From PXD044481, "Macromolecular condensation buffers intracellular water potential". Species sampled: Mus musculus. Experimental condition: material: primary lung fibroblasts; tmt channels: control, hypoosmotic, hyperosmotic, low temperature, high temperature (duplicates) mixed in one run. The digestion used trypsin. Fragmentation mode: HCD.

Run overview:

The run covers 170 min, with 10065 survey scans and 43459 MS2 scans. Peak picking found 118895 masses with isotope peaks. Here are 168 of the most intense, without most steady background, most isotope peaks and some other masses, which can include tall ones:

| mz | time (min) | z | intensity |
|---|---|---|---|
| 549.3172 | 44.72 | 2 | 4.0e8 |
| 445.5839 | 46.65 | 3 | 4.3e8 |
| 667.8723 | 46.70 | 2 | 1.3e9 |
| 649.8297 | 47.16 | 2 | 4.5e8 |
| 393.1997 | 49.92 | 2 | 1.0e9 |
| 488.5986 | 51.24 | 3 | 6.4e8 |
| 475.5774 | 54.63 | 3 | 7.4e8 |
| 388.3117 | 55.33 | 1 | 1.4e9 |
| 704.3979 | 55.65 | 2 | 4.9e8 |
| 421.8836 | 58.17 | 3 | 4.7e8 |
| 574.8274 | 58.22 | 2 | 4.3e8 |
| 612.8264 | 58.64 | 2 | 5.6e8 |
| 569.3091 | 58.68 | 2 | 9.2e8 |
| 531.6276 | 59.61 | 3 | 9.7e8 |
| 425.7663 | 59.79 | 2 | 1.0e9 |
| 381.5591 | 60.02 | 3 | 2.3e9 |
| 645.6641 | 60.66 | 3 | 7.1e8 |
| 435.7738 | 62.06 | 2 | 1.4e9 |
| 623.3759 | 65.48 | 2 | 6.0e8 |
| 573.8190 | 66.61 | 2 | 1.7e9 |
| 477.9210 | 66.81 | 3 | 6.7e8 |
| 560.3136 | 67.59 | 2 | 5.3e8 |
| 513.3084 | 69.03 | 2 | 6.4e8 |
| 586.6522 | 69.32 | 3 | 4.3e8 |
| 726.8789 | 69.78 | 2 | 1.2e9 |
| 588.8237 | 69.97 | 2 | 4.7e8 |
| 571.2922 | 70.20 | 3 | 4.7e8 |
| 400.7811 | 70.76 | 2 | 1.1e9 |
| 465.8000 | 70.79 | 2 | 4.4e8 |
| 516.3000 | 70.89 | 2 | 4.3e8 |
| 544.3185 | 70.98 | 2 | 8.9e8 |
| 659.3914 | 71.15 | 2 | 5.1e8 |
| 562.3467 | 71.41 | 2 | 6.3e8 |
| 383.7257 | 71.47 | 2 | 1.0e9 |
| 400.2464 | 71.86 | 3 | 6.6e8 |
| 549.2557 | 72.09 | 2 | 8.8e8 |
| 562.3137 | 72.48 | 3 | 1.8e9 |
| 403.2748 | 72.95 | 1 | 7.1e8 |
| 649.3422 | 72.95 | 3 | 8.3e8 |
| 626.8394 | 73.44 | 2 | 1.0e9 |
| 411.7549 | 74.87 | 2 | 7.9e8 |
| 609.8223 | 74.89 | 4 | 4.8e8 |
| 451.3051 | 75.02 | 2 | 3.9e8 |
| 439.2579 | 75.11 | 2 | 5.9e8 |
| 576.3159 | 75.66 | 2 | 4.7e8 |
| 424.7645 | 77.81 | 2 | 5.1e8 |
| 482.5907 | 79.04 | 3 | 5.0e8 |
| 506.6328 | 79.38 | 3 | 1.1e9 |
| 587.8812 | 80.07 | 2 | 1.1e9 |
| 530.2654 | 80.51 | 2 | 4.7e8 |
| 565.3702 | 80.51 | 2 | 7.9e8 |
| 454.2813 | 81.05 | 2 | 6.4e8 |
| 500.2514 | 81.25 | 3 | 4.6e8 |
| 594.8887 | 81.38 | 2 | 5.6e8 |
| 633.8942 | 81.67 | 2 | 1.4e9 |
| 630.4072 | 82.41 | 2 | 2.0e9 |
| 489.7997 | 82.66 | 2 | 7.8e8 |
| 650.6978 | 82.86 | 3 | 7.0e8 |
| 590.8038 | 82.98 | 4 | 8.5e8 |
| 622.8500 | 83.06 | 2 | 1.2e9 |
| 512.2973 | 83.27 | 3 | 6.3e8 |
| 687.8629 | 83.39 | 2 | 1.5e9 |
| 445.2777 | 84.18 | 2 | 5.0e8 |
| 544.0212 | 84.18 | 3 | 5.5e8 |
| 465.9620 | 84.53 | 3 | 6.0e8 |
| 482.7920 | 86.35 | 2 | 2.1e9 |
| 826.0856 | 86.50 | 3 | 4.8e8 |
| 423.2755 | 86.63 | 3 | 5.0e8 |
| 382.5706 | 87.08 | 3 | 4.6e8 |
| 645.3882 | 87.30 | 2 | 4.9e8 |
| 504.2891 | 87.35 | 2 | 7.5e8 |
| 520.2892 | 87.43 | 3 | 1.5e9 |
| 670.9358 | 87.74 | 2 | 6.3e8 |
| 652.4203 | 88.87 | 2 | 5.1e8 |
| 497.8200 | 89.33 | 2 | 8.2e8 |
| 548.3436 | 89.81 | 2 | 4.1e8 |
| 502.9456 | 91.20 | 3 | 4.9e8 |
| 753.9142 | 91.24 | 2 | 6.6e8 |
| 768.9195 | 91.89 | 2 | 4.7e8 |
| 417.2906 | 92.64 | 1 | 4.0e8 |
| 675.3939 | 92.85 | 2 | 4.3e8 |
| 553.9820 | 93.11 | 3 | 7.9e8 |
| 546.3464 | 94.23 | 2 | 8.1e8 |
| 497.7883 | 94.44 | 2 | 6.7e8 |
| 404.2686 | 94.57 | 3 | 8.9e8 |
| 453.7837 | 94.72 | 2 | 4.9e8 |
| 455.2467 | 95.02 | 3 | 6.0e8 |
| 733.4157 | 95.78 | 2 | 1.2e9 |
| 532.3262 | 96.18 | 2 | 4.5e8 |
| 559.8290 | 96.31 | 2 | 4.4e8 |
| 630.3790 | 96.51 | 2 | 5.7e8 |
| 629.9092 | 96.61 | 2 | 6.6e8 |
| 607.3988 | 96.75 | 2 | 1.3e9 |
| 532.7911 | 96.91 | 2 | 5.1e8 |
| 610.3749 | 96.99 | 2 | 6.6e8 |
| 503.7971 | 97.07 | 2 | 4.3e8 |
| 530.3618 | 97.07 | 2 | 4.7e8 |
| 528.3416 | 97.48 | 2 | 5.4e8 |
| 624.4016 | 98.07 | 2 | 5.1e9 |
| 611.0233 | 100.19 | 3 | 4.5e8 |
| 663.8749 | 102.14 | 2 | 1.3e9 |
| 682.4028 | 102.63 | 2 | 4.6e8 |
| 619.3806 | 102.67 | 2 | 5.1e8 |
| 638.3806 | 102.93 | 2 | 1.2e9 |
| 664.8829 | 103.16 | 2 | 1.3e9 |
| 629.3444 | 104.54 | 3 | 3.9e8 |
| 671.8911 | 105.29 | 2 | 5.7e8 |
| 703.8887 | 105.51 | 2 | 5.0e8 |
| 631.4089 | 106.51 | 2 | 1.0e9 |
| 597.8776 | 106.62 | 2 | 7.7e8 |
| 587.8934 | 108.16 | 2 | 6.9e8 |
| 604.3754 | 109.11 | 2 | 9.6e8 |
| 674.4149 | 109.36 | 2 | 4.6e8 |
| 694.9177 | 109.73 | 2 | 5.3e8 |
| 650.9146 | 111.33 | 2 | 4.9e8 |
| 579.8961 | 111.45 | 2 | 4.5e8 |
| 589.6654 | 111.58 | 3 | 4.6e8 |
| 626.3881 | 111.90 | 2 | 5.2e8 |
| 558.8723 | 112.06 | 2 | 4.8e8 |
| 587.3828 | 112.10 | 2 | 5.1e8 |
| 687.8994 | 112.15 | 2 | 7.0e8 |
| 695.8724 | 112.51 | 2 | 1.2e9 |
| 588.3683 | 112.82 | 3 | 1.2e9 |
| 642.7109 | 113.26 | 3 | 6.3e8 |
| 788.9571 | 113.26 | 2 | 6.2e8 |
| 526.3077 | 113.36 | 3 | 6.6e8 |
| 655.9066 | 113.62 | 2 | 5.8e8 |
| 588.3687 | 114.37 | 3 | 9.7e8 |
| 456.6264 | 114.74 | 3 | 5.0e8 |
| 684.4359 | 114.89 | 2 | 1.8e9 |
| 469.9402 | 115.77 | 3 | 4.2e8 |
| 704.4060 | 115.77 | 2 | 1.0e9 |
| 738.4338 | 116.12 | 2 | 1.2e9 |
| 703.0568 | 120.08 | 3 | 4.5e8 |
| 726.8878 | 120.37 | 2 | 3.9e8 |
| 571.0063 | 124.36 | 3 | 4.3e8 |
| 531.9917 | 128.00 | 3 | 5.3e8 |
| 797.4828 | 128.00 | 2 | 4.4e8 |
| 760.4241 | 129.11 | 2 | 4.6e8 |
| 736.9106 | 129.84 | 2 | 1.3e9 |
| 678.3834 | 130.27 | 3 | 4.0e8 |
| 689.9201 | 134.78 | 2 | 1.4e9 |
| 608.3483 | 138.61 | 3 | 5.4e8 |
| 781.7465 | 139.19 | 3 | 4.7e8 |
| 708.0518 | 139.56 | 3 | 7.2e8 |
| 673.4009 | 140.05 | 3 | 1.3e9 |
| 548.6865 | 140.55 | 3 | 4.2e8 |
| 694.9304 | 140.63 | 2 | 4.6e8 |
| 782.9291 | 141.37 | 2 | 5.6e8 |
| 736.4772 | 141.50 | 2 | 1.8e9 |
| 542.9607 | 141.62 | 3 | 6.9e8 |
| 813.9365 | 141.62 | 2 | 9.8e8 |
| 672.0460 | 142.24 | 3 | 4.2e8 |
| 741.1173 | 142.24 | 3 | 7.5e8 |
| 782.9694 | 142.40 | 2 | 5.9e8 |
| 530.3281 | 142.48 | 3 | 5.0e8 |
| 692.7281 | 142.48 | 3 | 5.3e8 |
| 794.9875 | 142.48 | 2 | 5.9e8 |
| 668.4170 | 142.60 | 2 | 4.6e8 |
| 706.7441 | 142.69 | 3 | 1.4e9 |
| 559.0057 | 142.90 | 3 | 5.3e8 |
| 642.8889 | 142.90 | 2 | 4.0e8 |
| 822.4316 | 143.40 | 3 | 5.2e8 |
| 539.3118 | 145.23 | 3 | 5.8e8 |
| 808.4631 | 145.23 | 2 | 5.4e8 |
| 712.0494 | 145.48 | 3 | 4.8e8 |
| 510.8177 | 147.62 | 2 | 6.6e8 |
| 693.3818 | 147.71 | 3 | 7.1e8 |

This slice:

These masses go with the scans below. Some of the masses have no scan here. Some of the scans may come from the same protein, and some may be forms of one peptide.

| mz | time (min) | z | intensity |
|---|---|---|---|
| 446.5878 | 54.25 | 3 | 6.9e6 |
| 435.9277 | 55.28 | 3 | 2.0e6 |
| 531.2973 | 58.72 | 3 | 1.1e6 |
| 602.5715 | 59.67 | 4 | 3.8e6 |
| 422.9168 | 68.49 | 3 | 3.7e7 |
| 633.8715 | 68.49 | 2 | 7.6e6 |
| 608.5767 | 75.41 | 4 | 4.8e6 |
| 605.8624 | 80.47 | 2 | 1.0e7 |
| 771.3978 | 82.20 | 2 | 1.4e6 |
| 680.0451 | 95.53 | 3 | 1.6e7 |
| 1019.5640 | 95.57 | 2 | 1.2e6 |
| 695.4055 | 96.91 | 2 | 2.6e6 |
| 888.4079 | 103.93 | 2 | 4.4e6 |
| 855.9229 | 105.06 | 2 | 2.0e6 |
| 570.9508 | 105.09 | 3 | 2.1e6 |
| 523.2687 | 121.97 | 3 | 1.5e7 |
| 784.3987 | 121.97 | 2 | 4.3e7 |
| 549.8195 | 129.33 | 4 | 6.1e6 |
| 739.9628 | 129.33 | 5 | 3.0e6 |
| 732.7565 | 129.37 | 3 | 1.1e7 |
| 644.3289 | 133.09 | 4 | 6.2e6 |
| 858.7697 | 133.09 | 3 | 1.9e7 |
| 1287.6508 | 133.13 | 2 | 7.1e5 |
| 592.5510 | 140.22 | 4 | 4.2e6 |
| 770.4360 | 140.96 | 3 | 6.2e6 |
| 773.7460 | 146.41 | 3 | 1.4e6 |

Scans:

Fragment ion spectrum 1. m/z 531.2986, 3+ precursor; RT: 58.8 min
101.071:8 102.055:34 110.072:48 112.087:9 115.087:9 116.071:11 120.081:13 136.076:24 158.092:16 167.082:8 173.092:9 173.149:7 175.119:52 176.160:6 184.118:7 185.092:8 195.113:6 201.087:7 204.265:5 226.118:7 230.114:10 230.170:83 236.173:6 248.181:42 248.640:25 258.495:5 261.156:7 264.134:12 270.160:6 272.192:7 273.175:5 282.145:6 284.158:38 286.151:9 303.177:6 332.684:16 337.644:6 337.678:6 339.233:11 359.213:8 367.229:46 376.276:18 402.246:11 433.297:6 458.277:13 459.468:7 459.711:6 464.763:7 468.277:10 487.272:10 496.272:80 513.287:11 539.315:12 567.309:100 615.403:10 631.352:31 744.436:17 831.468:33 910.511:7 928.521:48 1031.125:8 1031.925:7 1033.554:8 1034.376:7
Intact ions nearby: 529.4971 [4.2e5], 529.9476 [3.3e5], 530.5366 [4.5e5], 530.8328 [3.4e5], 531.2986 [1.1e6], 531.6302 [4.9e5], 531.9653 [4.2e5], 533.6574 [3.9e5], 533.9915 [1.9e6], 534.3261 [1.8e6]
Interpreted peaks: 567.31 b3+, 230.17 intact tag, 496.27 b2+, 175.12 y1+, 928.52 y8+, 110.07 H immonium, 367.23 b1+, 284.16 b3++, 102.06 E immonium, 831.47 y7+, 631.35 y5+, 248.64 b2++, 744.44 y6+, 332.68 b4++, 158.09 y1-NH3+, 539.32 a3+, 264.13 internal-PPS-H2O, 339.23 a1+, 402.25 y3+, 513.29 y9++, 230.11 internal-TQ, 468.28 a2+, 173.09 internal-EA-CO, 112.09 R-NH3 immonium, 286.15 y2-NH3+, 167.08 internal-PS-H2O, 101.07 Q immonium, 185.09 internal-PS, 910.51 y8-H2O+, 464.76 y8++, 184.12 b1++, 201.09 internal-EA, 195.11 internal-PP, 303.18 y2+, 282.15 internal-PPS
Match: (tmt)-HEAPPSLTQVQR (prob. 99%)
Protein: DNA excision repair protein ERCC-5 (Ercc5, P35689)

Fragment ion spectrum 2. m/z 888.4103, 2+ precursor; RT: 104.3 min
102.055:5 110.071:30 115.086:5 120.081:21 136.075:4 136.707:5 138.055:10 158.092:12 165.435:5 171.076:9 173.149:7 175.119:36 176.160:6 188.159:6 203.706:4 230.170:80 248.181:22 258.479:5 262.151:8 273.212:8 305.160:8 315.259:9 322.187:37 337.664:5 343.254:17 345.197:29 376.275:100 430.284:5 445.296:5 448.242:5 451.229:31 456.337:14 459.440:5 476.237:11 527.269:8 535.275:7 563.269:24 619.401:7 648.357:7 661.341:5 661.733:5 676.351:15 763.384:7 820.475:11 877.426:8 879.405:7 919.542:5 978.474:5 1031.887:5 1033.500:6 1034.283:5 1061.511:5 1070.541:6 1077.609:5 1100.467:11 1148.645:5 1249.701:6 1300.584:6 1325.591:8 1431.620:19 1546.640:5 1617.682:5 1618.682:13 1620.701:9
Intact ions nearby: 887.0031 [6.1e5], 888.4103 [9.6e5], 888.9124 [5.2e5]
Interpreted peaks: 230.17 intact tag, 322.19 y2+, 175.12 y1+, 451.23 y3+, 345.20 b1+, 563.27 b3+, 120.08 F immonium, 1431.62 y12+, 676.35 b4+, 158.09 y1-NH3+, 476.24 b2+, 1100.47 y9+, 1325.59 b10+, 305.16 y2-NH3+, 877.43 b6+, 879.41 parent-H2O++, 648.36 a4+, 763.38 b5+, 535.28 a3+, 1300.58 y11+, 978.47 b7+, 1061.51 b8-H2O+, 448.24 a2+, 102.06 E immonium
Match: (tmt)-DMSISNTTMDEFR (prob. 99%)
Protein: Cullin-3 (Cul3, Q9JLV5)

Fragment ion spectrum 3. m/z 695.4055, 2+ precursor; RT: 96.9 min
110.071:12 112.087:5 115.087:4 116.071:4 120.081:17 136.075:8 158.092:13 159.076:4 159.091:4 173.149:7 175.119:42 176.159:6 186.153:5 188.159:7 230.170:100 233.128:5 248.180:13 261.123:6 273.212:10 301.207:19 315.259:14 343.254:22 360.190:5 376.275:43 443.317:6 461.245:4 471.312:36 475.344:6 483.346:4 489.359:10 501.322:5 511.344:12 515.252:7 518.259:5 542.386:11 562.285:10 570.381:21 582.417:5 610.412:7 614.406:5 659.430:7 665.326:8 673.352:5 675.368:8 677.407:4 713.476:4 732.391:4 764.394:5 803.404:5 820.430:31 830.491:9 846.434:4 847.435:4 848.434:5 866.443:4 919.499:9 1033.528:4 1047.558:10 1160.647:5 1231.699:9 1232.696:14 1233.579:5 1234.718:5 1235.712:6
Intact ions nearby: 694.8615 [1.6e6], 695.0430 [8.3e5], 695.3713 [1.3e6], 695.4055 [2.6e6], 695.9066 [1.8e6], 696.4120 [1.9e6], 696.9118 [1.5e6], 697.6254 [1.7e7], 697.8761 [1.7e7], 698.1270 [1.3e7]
Interpreted peaks: 230.17 intact tag, 175.12 y1+, 471.31 b2+, 820.43 y8+, 343.25 b1+, 570.38 b3+, 315.26 a1+, 158.09 y1-NH3+, 542.39 a3+, 1047.56 y10+, 919.50 y9+, 830.49 b5+, 136.08 Y immonium, 443.32 a2+, 112.09 R-NH3 immonium, 360.19 internal-VPY, 803.40 y8-NH3+, 461.25 y5+
Match: (tmt)-LQVPYVGASAR (prob. 99%)
Protein: Adenine nucleotide translocase lysine N-methyltransferase (Antkmt, Q501J2)

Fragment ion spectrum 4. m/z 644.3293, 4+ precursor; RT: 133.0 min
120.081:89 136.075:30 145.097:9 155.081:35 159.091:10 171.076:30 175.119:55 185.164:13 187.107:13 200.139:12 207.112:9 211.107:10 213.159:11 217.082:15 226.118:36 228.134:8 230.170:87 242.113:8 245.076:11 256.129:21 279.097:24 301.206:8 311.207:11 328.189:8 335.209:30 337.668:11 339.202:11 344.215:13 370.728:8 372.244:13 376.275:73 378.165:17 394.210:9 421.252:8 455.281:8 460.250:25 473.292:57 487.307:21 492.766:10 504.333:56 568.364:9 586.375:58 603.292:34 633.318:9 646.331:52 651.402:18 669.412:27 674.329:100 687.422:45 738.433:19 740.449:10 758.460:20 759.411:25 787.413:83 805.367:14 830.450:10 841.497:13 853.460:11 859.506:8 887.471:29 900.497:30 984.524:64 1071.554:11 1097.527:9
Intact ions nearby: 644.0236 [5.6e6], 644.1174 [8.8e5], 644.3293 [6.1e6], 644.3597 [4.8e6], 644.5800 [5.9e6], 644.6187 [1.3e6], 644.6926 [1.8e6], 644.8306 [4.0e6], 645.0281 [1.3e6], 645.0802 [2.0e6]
Interpreted peaks: 674.33 b5+, 120.08 F immonium, 230.17 intact tag, 787.41 b6+, 376.28 y1+, 504.33 y2+, 603.29 b4+, 900.50 b7+, 136.08 Y immonium, 487.31 y2-NH3+, 738.43 y4+, 651.40 y3+, 378.17 internal-VYD, 853.46 y5+, 1097.53 y7+
Match: (tmt)-DSNGAILVYDVTDEDSFQK(tmt) (prob. 99%)
Protein: Ras-related protein Rab-21 (Rab21, P35282)
Probable second peptide in the scan: (tmt)-AATITATSPGALWGLDR, 3+, precursor 644.02. Ions: 175.12 y1+, 372.24 b2+, 460.25 y4+, 473.29 b3+, 586.38 b4+, 646.33 y5+, 687.42 b5+, 758.46 b6+, 759.41 y6+, 830.45 y7+, 859.51 b7+, 887.47 y8+, 984.52 y9+, 1071.55 y10+

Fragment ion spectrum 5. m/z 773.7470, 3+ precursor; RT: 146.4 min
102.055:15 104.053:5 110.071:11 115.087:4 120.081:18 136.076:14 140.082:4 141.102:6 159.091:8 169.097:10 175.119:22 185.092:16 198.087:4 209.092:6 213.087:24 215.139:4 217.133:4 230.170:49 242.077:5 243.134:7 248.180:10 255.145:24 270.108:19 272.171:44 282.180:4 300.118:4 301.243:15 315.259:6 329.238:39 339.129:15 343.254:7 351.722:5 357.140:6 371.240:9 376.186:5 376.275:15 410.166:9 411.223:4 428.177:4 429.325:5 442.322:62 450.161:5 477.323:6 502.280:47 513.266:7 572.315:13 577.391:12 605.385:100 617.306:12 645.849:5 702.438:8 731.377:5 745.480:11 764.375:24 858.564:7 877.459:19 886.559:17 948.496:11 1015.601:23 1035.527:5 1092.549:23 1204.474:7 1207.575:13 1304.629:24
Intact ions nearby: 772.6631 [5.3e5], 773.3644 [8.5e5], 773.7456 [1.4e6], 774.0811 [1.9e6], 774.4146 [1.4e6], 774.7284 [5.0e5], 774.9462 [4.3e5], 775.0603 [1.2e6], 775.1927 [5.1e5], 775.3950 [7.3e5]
Interpreted peaks: 605.39 b3+, 442.32 b2+, 230.17 intact tag, 502.28 y4+, 272.17 y2+, 329.24 b1+, 255.15 y2-NH3+, 213.09 internal-PD, 764.38 y6+, 1304.63 y12+, 1092.55 y10+, 1015.60 b7+, 175.12 y1+, 877.46 y7+, 270.11 internal-PDG, 120.08 F immonium, 886.56 b6+, 185.09 internal-PD-CO, 102.06 E immonium, 301.24 a1+, 136.08 Y immonium, 1207.58 y11+, 577.39 a3+, 617.31 y5+, 948.50 y8+, 169.10 internal-PA, 371.24 y3+, 702.44 b4+, 243.13 internal-LE, 858.56 a6+, 357.14 internal-PDGS, 141.10 internal-PA-CO, 104.05 M immonium, 1035.53 y9+, 376.19 internal-LFD, 215.14 internal-LE-CO, 282.18 internal-PAL, 428.18 internal-PDGSA, 411.22 internal-PALE
Match: (tmt)-VLYPALEPDGSALFDMVPR (prob. 99%)
Protein: Protocadherin gamma B6 (Pcdhgb6, Q91XX4)

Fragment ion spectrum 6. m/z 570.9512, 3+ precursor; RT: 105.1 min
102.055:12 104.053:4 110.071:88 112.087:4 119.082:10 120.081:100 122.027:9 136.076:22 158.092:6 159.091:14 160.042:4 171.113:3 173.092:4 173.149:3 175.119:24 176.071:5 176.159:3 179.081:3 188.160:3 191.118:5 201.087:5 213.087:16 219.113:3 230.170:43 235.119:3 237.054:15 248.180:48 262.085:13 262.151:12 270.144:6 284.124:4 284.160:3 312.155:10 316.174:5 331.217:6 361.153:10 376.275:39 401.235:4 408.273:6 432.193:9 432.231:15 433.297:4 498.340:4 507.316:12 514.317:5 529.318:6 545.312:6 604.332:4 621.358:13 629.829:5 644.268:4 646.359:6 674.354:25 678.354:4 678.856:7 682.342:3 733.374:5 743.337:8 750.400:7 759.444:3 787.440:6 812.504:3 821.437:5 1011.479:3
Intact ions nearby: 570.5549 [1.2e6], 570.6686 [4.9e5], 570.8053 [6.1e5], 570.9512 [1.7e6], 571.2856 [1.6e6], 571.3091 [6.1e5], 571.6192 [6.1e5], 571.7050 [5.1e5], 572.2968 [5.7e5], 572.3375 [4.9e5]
Interpreted peaks: 120.08 F immonium, 230.17 intact tag, 376.28 y1+, 621.36 y3+, 262.09 b2+, 102.06 E immonium, 507.32 y2+, 361.15 b3+, 312.16 internal-PDV, 432.19 b4+, 743.34 b7+, 750.40 y4+, 821.44 y5+, 733.37 y4-NH3+, 604.33 y3-NH3+, 284.12 internal-APD, 644.27 b6+, 104.05 M immonium
Match: TC(cam)VAPDVFAENMK(tmt) (prob. 99%)
Protein: Hydroxymethylglutaryl-CoA synthase, cytoplasmic (Hmgcs1, Q8JZK9)

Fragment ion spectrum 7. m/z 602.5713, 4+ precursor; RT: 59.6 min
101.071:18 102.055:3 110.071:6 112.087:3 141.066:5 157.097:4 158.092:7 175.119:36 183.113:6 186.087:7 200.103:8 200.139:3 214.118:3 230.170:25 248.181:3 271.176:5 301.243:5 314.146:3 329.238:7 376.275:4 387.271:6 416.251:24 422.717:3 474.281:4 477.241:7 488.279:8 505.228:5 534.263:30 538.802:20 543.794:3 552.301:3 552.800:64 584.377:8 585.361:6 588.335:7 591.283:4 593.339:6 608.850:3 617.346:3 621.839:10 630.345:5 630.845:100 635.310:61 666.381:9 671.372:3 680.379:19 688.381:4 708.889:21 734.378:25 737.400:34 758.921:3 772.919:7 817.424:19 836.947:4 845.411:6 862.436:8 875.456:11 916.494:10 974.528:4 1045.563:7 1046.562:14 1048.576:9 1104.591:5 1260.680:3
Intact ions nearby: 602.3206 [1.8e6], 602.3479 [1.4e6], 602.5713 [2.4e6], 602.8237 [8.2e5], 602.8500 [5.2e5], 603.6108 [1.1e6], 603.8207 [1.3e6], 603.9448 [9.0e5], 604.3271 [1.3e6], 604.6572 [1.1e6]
Interpreted peaks: 630.85 b8++, 552.80 b6++, 635.31 y6+, 175.12 y1+, 737.40 b11++, 534.26 y5+, 230.17 intact tag, 734.38 y7+, 416.25 b3++, 708.89 b10++, 680.38 b9++, 101.07 Q immonium, 621.84 b8-H2O++, 862.44 y8+, 488.28 b5++, 200.10 internal-AQ, 772.92 b12++, 186.09 internal-GGA, 158.09 y1-NH3+, 477.24 y4+, 845.41 y8-NH3+, 1104.59 b6+, 836.95 b13++, 157.10 internal-VG, 543.79 b6-H2O++, 102.06 E immonium, 1260.68 b8+, 214.12 internal-GVG, 671.37 b9-H2O++, 314.15 internal-GGAQ, 422.72 y8-H2O++, 112.09 R-NH3 immonium
Match: (tmt)-K(tmt)EDGSEVGVGGAQVTGSNTR picked at isotope +1 (prob. 99%)
Protein: Cullin-3 (Cul3, Q9JLV5)

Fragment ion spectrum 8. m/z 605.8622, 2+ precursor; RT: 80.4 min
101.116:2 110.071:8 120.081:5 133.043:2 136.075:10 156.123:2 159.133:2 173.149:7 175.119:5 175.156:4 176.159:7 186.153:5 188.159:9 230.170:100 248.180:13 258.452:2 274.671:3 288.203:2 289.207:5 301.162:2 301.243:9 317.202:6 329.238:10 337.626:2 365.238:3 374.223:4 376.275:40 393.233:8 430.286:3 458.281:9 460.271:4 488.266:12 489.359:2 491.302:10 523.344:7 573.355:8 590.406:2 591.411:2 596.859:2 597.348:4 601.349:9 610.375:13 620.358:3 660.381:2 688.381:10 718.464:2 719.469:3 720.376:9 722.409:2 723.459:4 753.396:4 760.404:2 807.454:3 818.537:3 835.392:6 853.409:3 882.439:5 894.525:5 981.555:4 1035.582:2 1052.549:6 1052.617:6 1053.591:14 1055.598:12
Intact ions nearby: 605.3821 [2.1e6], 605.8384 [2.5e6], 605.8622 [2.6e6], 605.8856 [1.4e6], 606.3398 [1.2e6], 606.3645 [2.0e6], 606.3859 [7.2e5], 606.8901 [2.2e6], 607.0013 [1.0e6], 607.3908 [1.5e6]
Interpreted peaks: 230.17 intact tag, 376.28 y1+, 610.38 y3+, 488.27 b3+, 688.38 b5+, 601.35 b4+, 573.36 a4+, 523.34 y2+, 317.20 b1+, 120.08 F immonium, 289.21 a1+, 894.53 y6+, 597.35 parent-NH3++, 374.22 b2+, 723.46 y4+, 460.27 a3+, 596.86 parent-H2O++
Match: (tmt)-SGNLSFK(tmt) (prob. 99%)
Protein: Glucosamine-6-phosphate deaminase 2 (Gnpda2, Q9CRC9)

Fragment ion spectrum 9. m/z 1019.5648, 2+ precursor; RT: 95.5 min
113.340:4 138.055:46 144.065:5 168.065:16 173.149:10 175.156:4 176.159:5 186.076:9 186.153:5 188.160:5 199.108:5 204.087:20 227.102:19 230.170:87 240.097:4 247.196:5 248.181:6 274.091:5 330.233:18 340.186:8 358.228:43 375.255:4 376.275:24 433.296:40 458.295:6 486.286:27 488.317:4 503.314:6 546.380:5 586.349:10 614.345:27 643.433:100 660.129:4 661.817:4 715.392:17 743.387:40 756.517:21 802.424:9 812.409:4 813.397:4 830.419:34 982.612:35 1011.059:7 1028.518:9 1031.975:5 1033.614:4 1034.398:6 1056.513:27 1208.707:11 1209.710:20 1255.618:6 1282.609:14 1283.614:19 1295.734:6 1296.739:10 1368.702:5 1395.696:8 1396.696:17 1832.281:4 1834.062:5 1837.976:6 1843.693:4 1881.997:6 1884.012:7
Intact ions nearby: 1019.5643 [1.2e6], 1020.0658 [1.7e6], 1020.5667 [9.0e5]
Interpreted peaks: 643.43 y4+, 230.17 intact tag, 358.23 b1+, 743.39 b4+, 433.30 y2+, 982.61 y7+, 830.42 b5+, 486.29 b2+, 614.35 b3+, 1056.51 b7+, 376.28 y1+, 756.52 y5+, 227.10 internal-PE, 1283.61 b9+ M+1, 330.23 a1+, 715.39 a4+, 1282.61 b9+, 1208.71 y9+, 586.35 a3+, 1028.52 a7+, 802.42 a5+, 340.19 internal-PEL, 1395.70 b10+, 1011.06 parent-NH3++, 458.30 a2+, 1295.73 y10+, 199.11 internal-PE-CO, 546.38 y3+, 813.40 b5-NH3+, 812.41 b5-H2O+
Match: (tmt)-QQQESPEPELPLGK(tmt) (prob. 99%)
Protein: Involucrin (Ivl, P48997)

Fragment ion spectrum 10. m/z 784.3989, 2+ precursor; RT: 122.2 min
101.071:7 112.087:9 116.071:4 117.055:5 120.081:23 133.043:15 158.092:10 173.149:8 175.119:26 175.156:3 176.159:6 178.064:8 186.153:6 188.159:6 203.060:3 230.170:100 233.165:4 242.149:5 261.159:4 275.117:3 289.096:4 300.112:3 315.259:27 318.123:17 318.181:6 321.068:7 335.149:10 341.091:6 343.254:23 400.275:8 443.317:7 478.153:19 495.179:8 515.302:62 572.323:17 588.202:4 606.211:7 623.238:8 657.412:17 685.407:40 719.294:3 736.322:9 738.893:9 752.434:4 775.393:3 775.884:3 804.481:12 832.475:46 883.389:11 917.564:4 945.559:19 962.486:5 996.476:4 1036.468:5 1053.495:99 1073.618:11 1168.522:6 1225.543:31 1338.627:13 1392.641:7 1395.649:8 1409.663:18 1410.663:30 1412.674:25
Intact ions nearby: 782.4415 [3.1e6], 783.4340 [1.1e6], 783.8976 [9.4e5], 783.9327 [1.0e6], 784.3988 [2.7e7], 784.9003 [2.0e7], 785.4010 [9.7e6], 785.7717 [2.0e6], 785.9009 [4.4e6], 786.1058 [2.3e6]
Interpreted peaks: 230.17 intact tag, 1053.50 y8+, 515.30 b3+, 832.48 b6+, 685.41 b5+, 1225.54 y10+, 315.26 a1+, 175.12 y1+, 343.25 b1+, 120.08 F immonium, 945.56 b7+, 478.15 y3-NH3+, 318.12 y2-NH3+, 657.41 a5+, 572.32 b4+, 133.04 C(cam) immonium, 804.48 a6+, 883.39 y6+, 1073.62 b8+, 158.09 y1-NH3+, 335.15 y2+, 736.32 y5+, 112.09 R-NH3 immonium, 400.28 b2+, 495.18 y3+, 623.24 y4+, 101.07 Q immonium, 321.07 internal-C(cam)C(cam), 606.21 y4-NH3+, 318.18 internal-GLF, 1168.52 y9+, 1036.47 y8-NH3+, 242.15 internal-LQ, 996.48 y7+, 289.10 internal-QC(cam), 917.56 a7+, 233.17 internal-LF-CO, 261.16 internal-LF, 775.39 parent-H2O++, 775.88 parent-NH3++, 719.29 y5-NH3+
Match: (tmt)-LGDGLFLQC(cam)C(cam)R (prob. 99%)
Protein: Isocitrate dehydrogenase [NAD] subunit gamma 1, mitochondrial (Idh3g, P70404)

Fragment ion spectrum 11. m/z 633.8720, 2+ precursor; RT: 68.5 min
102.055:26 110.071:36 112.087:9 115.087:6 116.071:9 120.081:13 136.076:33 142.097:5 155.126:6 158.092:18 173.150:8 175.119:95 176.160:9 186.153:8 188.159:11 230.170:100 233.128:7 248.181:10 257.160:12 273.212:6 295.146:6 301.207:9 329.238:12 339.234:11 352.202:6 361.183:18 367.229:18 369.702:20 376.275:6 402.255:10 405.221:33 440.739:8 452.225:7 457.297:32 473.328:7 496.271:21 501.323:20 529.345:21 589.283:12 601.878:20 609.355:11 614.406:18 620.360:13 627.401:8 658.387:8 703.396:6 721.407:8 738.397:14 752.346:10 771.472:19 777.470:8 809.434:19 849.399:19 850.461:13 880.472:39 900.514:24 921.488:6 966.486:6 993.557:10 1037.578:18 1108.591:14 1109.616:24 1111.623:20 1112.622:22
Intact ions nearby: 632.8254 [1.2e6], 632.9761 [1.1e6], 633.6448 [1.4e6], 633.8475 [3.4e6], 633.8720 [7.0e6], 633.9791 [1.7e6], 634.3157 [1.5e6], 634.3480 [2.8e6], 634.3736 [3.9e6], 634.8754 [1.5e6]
Interpreted peaks: 230.17 intact tag, 175.12 y1+, 880.47 b6+, 110.07 H immonium, 405.22 b5++, 102.06 E immonium, 900.51 y8+, 529.35 y5+, 496.27 b2+, 369.70 b4++, 771.47 y7+, 809.43 b5+, 158.09 y1-NH3+, 367.23 b1+, 738.40 b4+, 257.16 y2-NH3+, 609.36 b3+, 339.23 a1+, 993.56 b7+, 112.09 R-NH3 immonium, 440.74 b6++, 658.39 y6+
Match: (tmt)-HEIEAAIVR (prob. 99%)
Protein: Cullin-3 (Cul3, Q9JLV5)

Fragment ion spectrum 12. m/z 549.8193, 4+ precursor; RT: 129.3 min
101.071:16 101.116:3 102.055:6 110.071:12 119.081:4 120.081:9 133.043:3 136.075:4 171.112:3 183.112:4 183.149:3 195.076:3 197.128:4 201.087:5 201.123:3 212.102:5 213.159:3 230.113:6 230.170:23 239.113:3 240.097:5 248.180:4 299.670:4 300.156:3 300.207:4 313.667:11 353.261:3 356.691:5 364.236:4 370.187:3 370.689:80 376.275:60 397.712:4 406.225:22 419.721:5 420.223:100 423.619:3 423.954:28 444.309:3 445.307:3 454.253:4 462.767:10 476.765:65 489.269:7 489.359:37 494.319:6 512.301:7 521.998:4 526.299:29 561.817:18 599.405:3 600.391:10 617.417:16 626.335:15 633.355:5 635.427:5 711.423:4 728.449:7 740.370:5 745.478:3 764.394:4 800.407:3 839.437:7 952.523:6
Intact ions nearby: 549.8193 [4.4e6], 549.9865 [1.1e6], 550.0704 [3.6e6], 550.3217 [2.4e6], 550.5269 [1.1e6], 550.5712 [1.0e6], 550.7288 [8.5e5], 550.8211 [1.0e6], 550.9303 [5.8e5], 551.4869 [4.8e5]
Interpreted peaks: 420.22 b5++, 370.69 b4++, 476.77 b6++, 376.28 y1+, 489.36 y2+, 526.30 b7++, 230.17 intact tag, 561.82 b8++, 617.42 y3+, 101.07 Q immonium, 110.07 H immonium, 313.67 b3++, 600.39 y3-NH3+, 728.45 y4-NH3+, 839.44 b5+, 489.27 b2+, 230.11 internal-TQ, 102.06 E immonium, 952.52 b6+, 740.37 b4+, 201.09 internal-AE, 212.10 internal-TQ-H2O, 183.11 internal-VT-H2O, 745.48 y4+, 201.12 internal-VT, 300.16 internal-VAE, 171.11 internal-VA, 213.16 internal-VL, 599.41 y3-H2O+
Match: (tmt)-MQHNVLVAEVTQQLK(tmt) (prob. 99%)
Protein: Cullin-3 (Cul3, Q9JLV5)

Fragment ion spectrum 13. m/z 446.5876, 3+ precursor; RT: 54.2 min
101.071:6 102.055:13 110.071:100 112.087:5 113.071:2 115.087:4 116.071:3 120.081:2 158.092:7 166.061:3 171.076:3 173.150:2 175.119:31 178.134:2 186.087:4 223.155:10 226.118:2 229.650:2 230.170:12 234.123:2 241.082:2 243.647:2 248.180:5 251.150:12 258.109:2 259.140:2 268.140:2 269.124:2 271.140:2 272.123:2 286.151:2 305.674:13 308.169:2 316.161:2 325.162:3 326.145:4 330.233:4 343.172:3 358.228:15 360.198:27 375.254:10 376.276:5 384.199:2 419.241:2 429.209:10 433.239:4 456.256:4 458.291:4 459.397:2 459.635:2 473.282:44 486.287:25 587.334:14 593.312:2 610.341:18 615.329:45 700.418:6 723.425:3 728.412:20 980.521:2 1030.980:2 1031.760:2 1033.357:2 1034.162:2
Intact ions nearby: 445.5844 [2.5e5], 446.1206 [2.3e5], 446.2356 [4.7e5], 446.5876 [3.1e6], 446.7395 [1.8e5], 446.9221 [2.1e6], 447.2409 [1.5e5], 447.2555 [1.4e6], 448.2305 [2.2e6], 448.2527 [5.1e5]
Interpreted peaks: 110.07 H immonium, 615.33 b3+, 473.28 y4+, 175.12 y1+, 360.20 y3+, 486.29 b2+, 728.41 b4+, 610.34 y5+, 358.23 b1+, 587.33 a3+, 102.06 E immonium, 305.67 y5++, 230.17 intact tag, 251.15 internal-LH, 223.16 internal-LH-CO, 158.09 y1-NH3+, 700.42 a4+, 101.07 Q immonium, 112.09 R-NH3 immonium, 456.26 y4-NH3+, 186.09 internal-GQ, 433.24 b5++, 330.23 a1+, 458.29 a2+, 343.17 y3-NH3+, 723.43 y6+, 593.31 y5-NH3+, 308.17 internal-HLG, 258.11 internal-QE, 286.15 y2-NH3+, 980.52 y8+
Match: (tmt)-QQELHLGQR (prob. 99%)
Protein: Involucrin (Ivl, P48997)

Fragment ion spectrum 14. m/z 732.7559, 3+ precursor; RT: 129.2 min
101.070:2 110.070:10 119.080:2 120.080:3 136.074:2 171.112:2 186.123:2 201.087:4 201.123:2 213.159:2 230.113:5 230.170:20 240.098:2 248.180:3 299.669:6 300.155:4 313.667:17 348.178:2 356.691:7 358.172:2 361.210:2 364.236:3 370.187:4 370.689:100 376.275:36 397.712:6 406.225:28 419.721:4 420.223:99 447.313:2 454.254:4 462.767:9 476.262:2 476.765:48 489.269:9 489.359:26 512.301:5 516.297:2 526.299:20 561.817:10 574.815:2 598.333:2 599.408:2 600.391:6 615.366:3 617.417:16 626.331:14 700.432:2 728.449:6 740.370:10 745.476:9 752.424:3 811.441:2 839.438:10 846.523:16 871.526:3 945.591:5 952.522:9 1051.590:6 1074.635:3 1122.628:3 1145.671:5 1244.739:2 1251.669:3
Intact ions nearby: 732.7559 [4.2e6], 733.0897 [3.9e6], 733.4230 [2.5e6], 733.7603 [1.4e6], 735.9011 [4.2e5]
The same neutral mass as scan 12, at another charge and at about the same time. Shared peaks include that scan's b6+, b6++, b7++, b8++, y1+, y2+, y3+ and y4+.
Interpreted peaks: 370.69 b4++, 420.22 b5++, 476.77 b6++, 376.28 y1+, 489.36 y2+, 230.17 intact tag, 526.30 b7++, 313.67 b3++, 846.52 y5+, 617.42 y3+, 626.33 b3+, 561.82 b8++, 740.37 b4+, 110.07 H immonium, 839.44 b5+, 952.52 b6+, 489.27 b2+, 745.48 y4+, 600.39 y3-NH3+, 728.45 y4-NH3+, 1051.59 b7+, 230.11 internal-TQ, 1145.67 y8+, 945.59 y6+, 201.09 internal-AE, 300.16 internal-VAE, 1251.67 b9+, 1074.64 y7+, 1122.63 b8+, 811.44 a5+, 171.11 internal-VA, 201.12 internal-VT, 358.17 internal-TQQ, 101.07 Q immonium, 1244.74 y9+, 361.21 b1+, 599.41 y3-H2O+, 213.16 internal-VL, 598.33 a3+
Match: (tmt)-MQHNVLVAEVTQQLK(tmt) (prob. 99%)
Protein: Cullin-3 (Cul3, Q9JLV5)

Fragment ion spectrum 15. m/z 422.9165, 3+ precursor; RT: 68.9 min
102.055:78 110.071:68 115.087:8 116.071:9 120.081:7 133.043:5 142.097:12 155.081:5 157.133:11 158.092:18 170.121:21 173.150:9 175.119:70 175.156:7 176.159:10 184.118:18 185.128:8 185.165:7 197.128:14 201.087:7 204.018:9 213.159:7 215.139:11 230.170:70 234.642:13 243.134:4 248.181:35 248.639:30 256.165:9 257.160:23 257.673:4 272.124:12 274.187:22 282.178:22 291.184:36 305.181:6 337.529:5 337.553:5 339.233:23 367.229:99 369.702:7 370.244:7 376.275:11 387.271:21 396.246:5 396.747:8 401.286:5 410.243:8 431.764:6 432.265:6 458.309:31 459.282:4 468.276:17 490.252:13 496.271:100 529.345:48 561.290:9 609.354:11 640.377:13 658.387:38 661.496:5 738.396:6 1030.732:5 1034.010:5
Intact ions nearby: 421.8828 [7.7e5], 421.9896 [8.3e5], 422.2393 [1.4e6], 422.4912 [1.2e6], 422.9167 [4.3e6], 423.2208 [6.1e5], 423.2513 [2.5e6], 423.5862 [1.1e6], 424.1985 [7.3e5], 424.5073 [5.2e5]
Same neutral mass as scan 11, at another charge and at about the same time. The peaks in common include scan 11's b1+, b2+, b3+, b4+, b4++, y1+, y5+ and y6+.
Interpreted peaks: 496.27 b2+, 367.23 b1+, 102.06 E immonium, 175.12 y1+, 230.17 intact tag, 110.07 H immonium, 529.35 y5+, 658.39 y6+, 458.31 y4+, 248.64 b2++, 257.16 y2-NH3+, 339.23 a1+, 274.19 y2+, 387.27 y3+, 184.12 b1++, 158.09 y1-NH3+, 468.28 a2+, 640.38 y6-H2O+, 272.12 internal-EAA, 215.14 internal-EI-CO, 609.35 b3+, 157.13 internal-AI-CO, 256.17 internal-AAI, 185.13 internal-AI, 185.17 internal-IV-CO, 369.70 b4++, 213.16 internal-IV, 201.09 internal-EA, 370.24 y3-NH3+, 305.18 b3++, 738.40 b4+, 243.13 internal-EI
Match: (tmt)-HEIEAAIVR (prob. 99%)
Protein: Cullin-3 (Cul3, Q9JLV5)

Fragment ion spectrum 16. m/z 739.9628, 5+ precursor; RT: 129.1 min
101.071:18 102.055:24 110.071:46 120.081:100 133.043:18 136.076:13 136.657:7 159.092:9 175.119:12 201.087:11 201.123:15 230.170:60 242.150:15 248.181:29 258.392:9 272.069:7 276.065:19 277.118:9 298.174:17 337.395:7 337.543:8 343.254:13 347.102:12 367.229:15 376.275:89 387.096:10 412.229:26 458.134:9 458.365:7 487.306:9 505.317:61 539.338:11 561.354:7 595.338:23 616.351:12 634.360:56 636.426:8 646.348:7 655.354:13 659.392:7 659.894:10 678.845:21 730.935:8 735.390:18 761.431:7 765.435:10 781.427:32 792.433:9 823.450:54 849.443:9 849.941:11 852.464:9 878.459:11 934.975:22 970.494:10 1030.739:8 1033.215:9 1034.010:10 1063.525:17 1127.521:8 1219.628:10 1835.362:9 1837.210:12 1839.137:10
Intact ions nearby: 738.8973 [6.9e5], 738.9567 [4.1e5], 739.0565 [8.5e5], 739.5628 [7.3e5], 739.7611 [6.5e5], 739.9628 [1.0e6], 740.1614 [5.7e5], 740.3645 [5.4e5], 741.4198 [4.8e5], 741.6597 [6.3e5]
Interpreted peaks: 120.08 F immonium, 376.28 y1+, 505.32 y2+, 230.17 intact tag, 634.36 y3+, 823.45 b5+, 110.07 H immonium, 781.43 y4+, 412.23 b5++, 102.06 E immonium, 595.34 b3+, 934.98 b15++, 678.85 b10++, 276.07 internal-C(cam)D, 735.39 b11++, 133.04 C(cam) immonium, 101.07 Q immonium, 298.17 b3++, 1063.53 b18++, 242.15 internal-LQ, 367.23 b1+, 616.35 y3-H2O+, 347.10 internal-C(cam)DA, 201.09 internal-AE, 849.94 b13++ M+1, 970.49 b16++, 1219.63 b9+, 487.31 y2-H2O+, 849.44 b13++, 277.12 internal-FE, 852.46 y5+, 1127.52 y7+
Match: (tmt)-HIDIDPNNAHILDGNAADLQAEC(cam)DAFEEK(tmt) picked at isotope +2 (prob. 98%)
Protein: Glucosamine-6-phosphate deaminase 2 (Gnpda2, Q9CRC9)

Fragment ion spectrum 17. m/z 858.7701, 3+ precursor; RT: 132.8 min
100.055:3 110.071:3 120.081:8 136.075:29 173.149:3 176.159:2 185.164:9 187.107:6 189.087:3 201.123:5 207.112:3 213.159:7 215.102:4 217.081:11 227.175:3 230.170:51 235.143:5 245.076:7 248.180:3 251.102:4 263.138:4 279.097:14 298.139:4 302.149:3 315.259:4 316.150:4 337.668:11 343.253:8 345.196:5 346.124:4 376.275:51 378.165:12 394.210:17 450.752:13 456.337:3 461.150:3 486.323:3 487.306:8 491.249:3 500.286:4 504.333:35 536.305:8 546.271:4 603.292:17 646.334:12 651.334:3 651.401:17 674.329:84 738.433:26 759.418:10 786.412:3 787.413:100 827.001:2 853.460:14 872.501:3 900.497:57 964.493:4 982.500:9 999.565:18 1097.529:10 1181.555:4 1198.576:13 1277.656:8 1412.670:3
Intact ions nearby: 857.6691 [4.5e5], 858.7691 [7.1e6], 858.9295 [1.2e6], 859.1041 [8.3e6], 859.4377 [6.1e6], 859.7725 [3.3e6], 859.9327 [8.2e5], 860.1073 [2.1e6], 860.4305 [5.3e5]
Same neutral mass as scan 4, at another charge and at about the same time. Recurring here: scan 4's b6+, b7+, y1+, y2+, y3+, y4+, y5+ and y7+.
Interpreted peaks: 787.41 b6+, 674.33 b5+, 900.50 b7+, 230.17 intact tag, 376.28 y1+, 504.33 y2+, 136.08 Y immonium, 738.43 y4+, 999.57 b8+, 651.40 y3+, 603.29 b4+, 853.46 y5+, 279.10 internal-YD, 1198.58 y8+, 646.33 a5+, 378.17 internal-VYD, 217.08 internal-TD, 759.42 a6+, 1097.53 y7+, 982.50 y6+, 185.16 internal-LV-CO, 487.31 y2-NH3+, 1277.66 b10+, 120.08 F immonium, 213.16 internal-LV, 245.08 internal-DE, 187.11 internal-DV-CO, 345.20 b1+, 201.12 internal-VT, 235.14 internal-VY-CO, 546.27 b3+, 215.10 internal-DV, 316.15 internal-DVT, 346.12 internal-TDE, 263.14 internal-VY, 964.49 y6-H2O+, 298.14 internal-DVT-H2O, 251.10 internal-YD-CO, 1181.56 y8-NH3+, 491.25 internal-LVYD, 461.15 internal-TDED, 1412.67 y10+, 872.50 a7+, 486.32 y2-H2O+, 189.09 internal-TD-CO, 227.18 internal-IL
Match: (tmt)-DSNGAILVYDVTDEDSFQK(tmt) (prob. 99%)
Protein: Ras-related protein Rab-21 (Rab21, P35282)

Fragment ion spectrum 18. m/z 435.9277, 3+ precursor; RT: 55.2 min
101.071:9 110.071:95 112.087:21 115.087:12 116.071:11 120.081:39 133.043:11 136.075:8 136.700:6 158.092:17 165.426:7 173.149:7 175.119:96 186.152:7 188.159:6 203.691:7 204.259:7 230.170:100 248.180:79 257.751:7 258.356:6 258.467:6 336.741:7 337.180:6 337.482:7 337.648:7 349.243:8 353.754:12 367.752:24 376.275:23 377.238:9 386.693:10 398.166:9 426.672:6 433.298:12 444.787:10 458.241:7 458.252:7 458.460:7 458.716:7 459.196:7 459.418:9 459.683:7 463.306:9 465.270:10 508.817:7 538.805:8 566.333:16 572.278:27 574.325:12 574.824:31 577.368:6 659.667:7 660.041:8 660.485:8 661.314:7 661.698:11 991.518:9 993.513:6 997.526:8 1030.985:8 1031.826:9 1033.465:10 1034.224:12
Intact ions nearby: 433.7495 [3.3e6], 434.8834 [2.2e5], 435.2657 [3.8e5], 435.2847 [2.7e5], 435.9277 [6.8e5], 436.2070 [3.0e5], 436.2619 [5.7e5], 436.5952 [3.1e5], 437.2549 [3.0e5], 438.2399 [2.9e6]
Interpreted peaks: 230.17 intact tag, 175.12 y1+, 120.08 F immonium, 572.28 y5+, 367.75 b2++, 112.09 R-NH3 immonium, 158.09 y1-NH3+, 566.33 b6++, 444.79 b4++, 465.27 y6++, 398.17 internal-PGQD, 101.07 Q immonium, 377.24 b1+, 349.24 a1+, 508.82 b5++
Match: (tmt)-FK(tmt)PGQDR (prob. 95%)
Protein: Glucosamine-6-phosphate deaminase 2 (Gnpda2, Q9CRC9)

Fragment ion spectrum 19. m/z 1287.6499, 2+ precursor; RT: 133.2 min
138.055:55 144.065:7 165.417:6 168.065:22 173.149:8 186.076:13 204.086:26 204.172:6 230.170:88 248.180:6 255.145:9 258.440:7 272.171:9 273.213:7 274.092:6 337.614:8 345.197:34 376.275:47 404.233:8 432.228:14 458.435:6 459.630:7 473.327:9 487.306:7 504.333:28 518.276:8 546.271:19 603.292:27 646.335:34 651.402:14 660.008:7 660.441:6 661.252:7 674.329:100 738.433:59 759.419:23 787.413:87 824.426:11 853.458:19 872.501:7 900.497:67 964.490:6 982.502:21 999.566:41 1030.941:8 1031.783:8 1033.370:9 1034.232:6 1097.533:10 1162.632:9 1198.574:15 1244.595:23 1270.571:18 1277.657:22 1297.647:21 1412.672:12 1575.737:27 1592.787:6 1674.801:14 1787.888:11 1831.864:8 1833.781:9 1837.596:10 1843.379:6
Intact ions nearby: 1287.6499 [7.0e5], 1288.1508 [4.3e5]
The same neutral mass as scan 4, in a different charge state and at about the same time. Shared peaks include scan 4's b6+, b7+, y1+, y2+, y3+, y4+, y5+ and y7+.
Interpreted peaks: 674.33 b5+, 230.17 intact tag, 787.41 b6+, 900.50 b7+, 738.43 y4+, 376.28 y1+, 999.57 b8+, 345.20 b1+, 646.34 a5+, 504.33 y2+, 603.29 b4+, 1575.74 y11+, 759.42 a6+, 1277.66 b10+, 1297.65 y9+, 982.50 y6+, 853.46 y5+, 546.27 b3+, 1198.57 y8+, 432.23 b2+, 651.40 y3+, 1674.80 y12+, 1412.67 y10+, 1787.89 y13+, 1097.53 y7+, 1162.63 b9+, 404.23 a2+, 518.28 a3+, 487.31 y2-NH3+, 872.50 a7+, 1592.79 b13+, 964.49 y6-H2O+
Match: (tmt)-DSNGAILVYDVTDEDSFQK(tmt) (prob. 99%)
Protein: Ras-related protein Rab-21 (Rab21, P35282)

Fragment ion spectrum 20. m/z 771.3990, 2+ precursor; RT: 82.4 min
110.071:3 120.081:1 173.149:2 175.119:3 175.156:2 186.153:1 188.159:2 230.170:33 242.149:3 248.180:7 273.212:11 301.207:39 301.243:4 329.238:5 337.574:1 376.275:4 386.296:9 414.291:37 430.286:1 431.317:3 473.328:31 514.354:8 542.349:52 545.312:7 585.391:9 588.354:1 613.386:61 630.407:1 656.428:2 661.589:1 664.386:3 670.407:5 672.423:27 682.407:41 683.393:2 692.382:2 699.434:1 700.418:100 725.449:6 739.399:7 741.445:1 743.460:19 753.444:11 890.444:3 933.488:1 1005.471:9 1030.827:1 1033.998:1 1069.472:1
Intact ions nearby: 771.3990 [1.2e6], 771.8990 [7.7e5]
Interpreted peaks: 230.17 intact tag, 473.33 y2+, 1005.47 b7-CH4SO+, 739.40 parent-CH4SO++, 545.31 b3+, 329.24 b1+, 301.24 a1+, 376.28 y1+, 664.39 a4+, 890.44 b6-CH4SO+, 692.38 b4+, 588.35 y3+, 120.08 F immonium, 430.29 b2+, 933.49 y6-CH4SO+, 1069.47 b7+
Match: (tmt)-VTDFM(ox)DDPK(tmt) (prob. 90%)
Protein: Protein IMPACT (Impact, O55091)

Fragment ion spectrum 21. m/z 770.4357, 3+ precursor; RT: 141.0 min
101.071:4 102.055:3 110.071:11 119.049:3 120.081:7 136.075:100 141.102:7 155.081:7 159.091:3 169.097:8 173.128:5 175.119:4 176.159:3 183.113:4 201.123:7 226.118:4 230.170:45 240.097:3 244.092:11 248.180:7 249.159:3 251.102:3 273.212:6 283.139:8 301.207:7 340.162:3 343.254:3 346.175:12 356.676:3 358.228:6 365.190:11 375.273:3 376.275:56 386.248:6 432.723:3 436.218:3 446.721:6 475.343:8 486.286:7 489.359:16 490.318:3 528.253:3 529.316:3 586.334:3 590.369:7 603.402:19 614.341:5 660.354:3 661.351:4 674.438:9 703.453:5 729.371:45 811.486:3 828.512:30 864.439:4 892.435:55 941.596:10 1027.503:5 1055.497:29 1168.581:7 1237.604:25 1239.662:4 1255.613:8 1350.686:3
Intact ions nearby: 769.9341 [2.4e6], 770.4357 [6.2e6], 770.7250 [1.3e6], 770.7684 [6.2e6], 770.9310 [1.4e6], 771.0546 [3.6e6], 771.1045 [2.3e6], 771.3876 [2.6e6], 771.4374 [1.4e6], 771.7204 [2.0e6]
Interpreted peaks: 136.08 Y immonium, 376.28 y1+, 892.44 b5+, 729.37 b4+, 230.17 intact tag, 828.51 y6+, 1055.50 b6+, 1237.60 b8-H2O+, 603.40 y3+, 489.36 y2+, 244.09 internal-QD, 941.60 y7+, 674.44 y4+, 283.14 internal-PAN, 1255.61 b8+, 169.10 internal-PA, 486.29 b2+, 141.10 internal-PA-CO, 1168.58 b7+, 201.12 internal-LS, 155.08 internal-GP, 358.23 b1+, 386.25 y5++, 614.34 b3+, 1027.50 a6+, 173.13 internal-LS-CO, 864.44 a5+, 226.12 internal-GPA, 101.07 Q immonium, 183.11 internal-LS-H2O, 340.16 internal-GPAN, 1350.69 b9-H2O+, 811.49 y6-NH3+
Match: (tmt)-QQQDYYLSILGPANIK(tmt) (prob. 99%)
Protein: Ubiquitin carboxyl-terminal hydrolase 8 (Usp8, Q80U87)

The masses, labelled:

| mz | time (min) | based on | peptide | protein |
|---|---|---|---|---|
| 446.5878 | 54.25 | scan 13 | (tmt)-QQELHLGQR | Ivl |
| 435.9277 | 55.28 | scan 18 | (tmt)-FK(tmt)PGQDR | Gnpda2 |
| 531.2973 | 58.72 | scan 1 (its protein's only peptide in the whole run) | (tmt)-HEAPPSLTQVQR | Ercc5 (rests on one peptide) |
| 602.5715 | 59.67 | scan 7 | (tmt)-K(tmt)EDGSEVGVGGAQVTGSNTR picked at isotope +1 | Cul3 |
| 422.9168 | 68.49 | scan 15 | (tmt)-HEIEAAIVR | Cul3 |
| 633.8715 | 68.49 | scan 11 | (tmt)-HEIEAAIVR | Cul3 |
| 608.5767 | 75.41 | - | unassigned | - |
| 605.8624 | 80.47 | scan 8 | (tmt)-SGNLSFK(tmt) | Gnpda2 |
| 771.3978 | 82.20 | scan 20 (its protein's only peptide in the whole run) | (tmt)-VTDFM(ox)DDPK(tmt) | Impact (rests on one peptide) |
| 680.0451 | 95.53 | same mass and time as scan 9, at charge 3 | (tmt)-QQQESPEPELPLGK(tmt) | Ivl |
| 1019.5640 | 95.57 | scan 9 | (tmt)-QQQESPEPELPLGK(tmt) | Ivl |
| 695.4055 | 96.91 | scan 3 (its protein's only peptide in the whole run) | (tmt)-LQVPYVGASAR | Antkmt (rests on one peptide) |
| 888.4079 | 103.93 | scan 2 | (tmt)-DMSISNTTMDEFR | Cul3 |
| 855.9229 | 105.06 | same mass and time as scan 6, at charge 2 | TC(cam)VAPDVFAENMK(tmt) | Hmgcs1 |
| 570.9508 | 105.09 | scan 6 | TC(cam)VAPDVFAENMK(tmt) | Hmgcs1 |
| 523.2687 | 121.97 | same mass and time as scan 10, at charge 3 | (tmt)-LGDGLFLQC(cam)C(cam)R | Idh3g |
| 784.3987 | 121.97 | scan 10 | (tmt)-LGDGLFLQC(cam)C(cam)R | Idh3g |
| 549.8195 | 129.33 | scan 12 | (tmt)-MQHNVLVAEVTQQLK(tmt) | Cul3 |
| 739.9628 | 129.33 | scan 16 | (tmt)-HIDIDPNNAHILDGNAADLQAEC(cam)DAFEEK(tmt) picked at isotope +2 | Gnpda2 |
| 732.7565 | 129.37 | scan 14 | (tmt)-MQHNVLVAEVTQQLK(tmt) | Cul3 |
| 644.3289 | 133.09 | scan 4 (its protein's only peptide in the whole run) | (tmt)-DSNGAILVYDVTDEDSFQK(tmt) | Rab21 (rests on one peptide) |
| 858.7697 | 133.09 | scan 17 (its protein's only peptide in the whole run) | (tmt)-DSNGAILVYDVTDEDSFQK(tmt) | Rab21 (rests on one peptide) |
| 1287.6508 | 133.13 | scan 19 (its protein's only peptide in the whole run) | (tmt)-DSNGAILVYDVTDEDSFQK(tmt) | Rab21 (rests on one peptide) |
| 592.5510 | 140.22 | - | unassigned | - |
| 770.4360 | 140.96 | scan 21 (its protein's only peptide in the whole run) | (tmt)-QQQDYYLSILGPANIK(tmt) | Usp8 (rests on one peptide) |
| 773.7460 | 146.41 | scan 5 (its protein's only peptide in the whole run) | (tmt)-VLYPALEPDGSALFDMVPR | Pcdhgb6 (rests on one peptide) |

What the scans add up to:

- Scans 2, 7, 11, 12, 14 and 15: 4 peptides of Cullin-3 (Cul3, Q9JLV5). These scans cover residues 476-488, 569-588, 701-709 and 717-731 of its 768 residues.
- Scans 8, 16 and 18: 3 peptides of Glucosamine-6-phosphate deaminase 2 (Gnpda2, Q9CRC9). These scans cover residues 27-33, 58-64 and 96-124 of its 276 residues.
- Scans 9 and 13: 2 peptides of Involucrin (Ivl, P48997). These scans cover residues 212-220 and 264-277 of its 467 residues.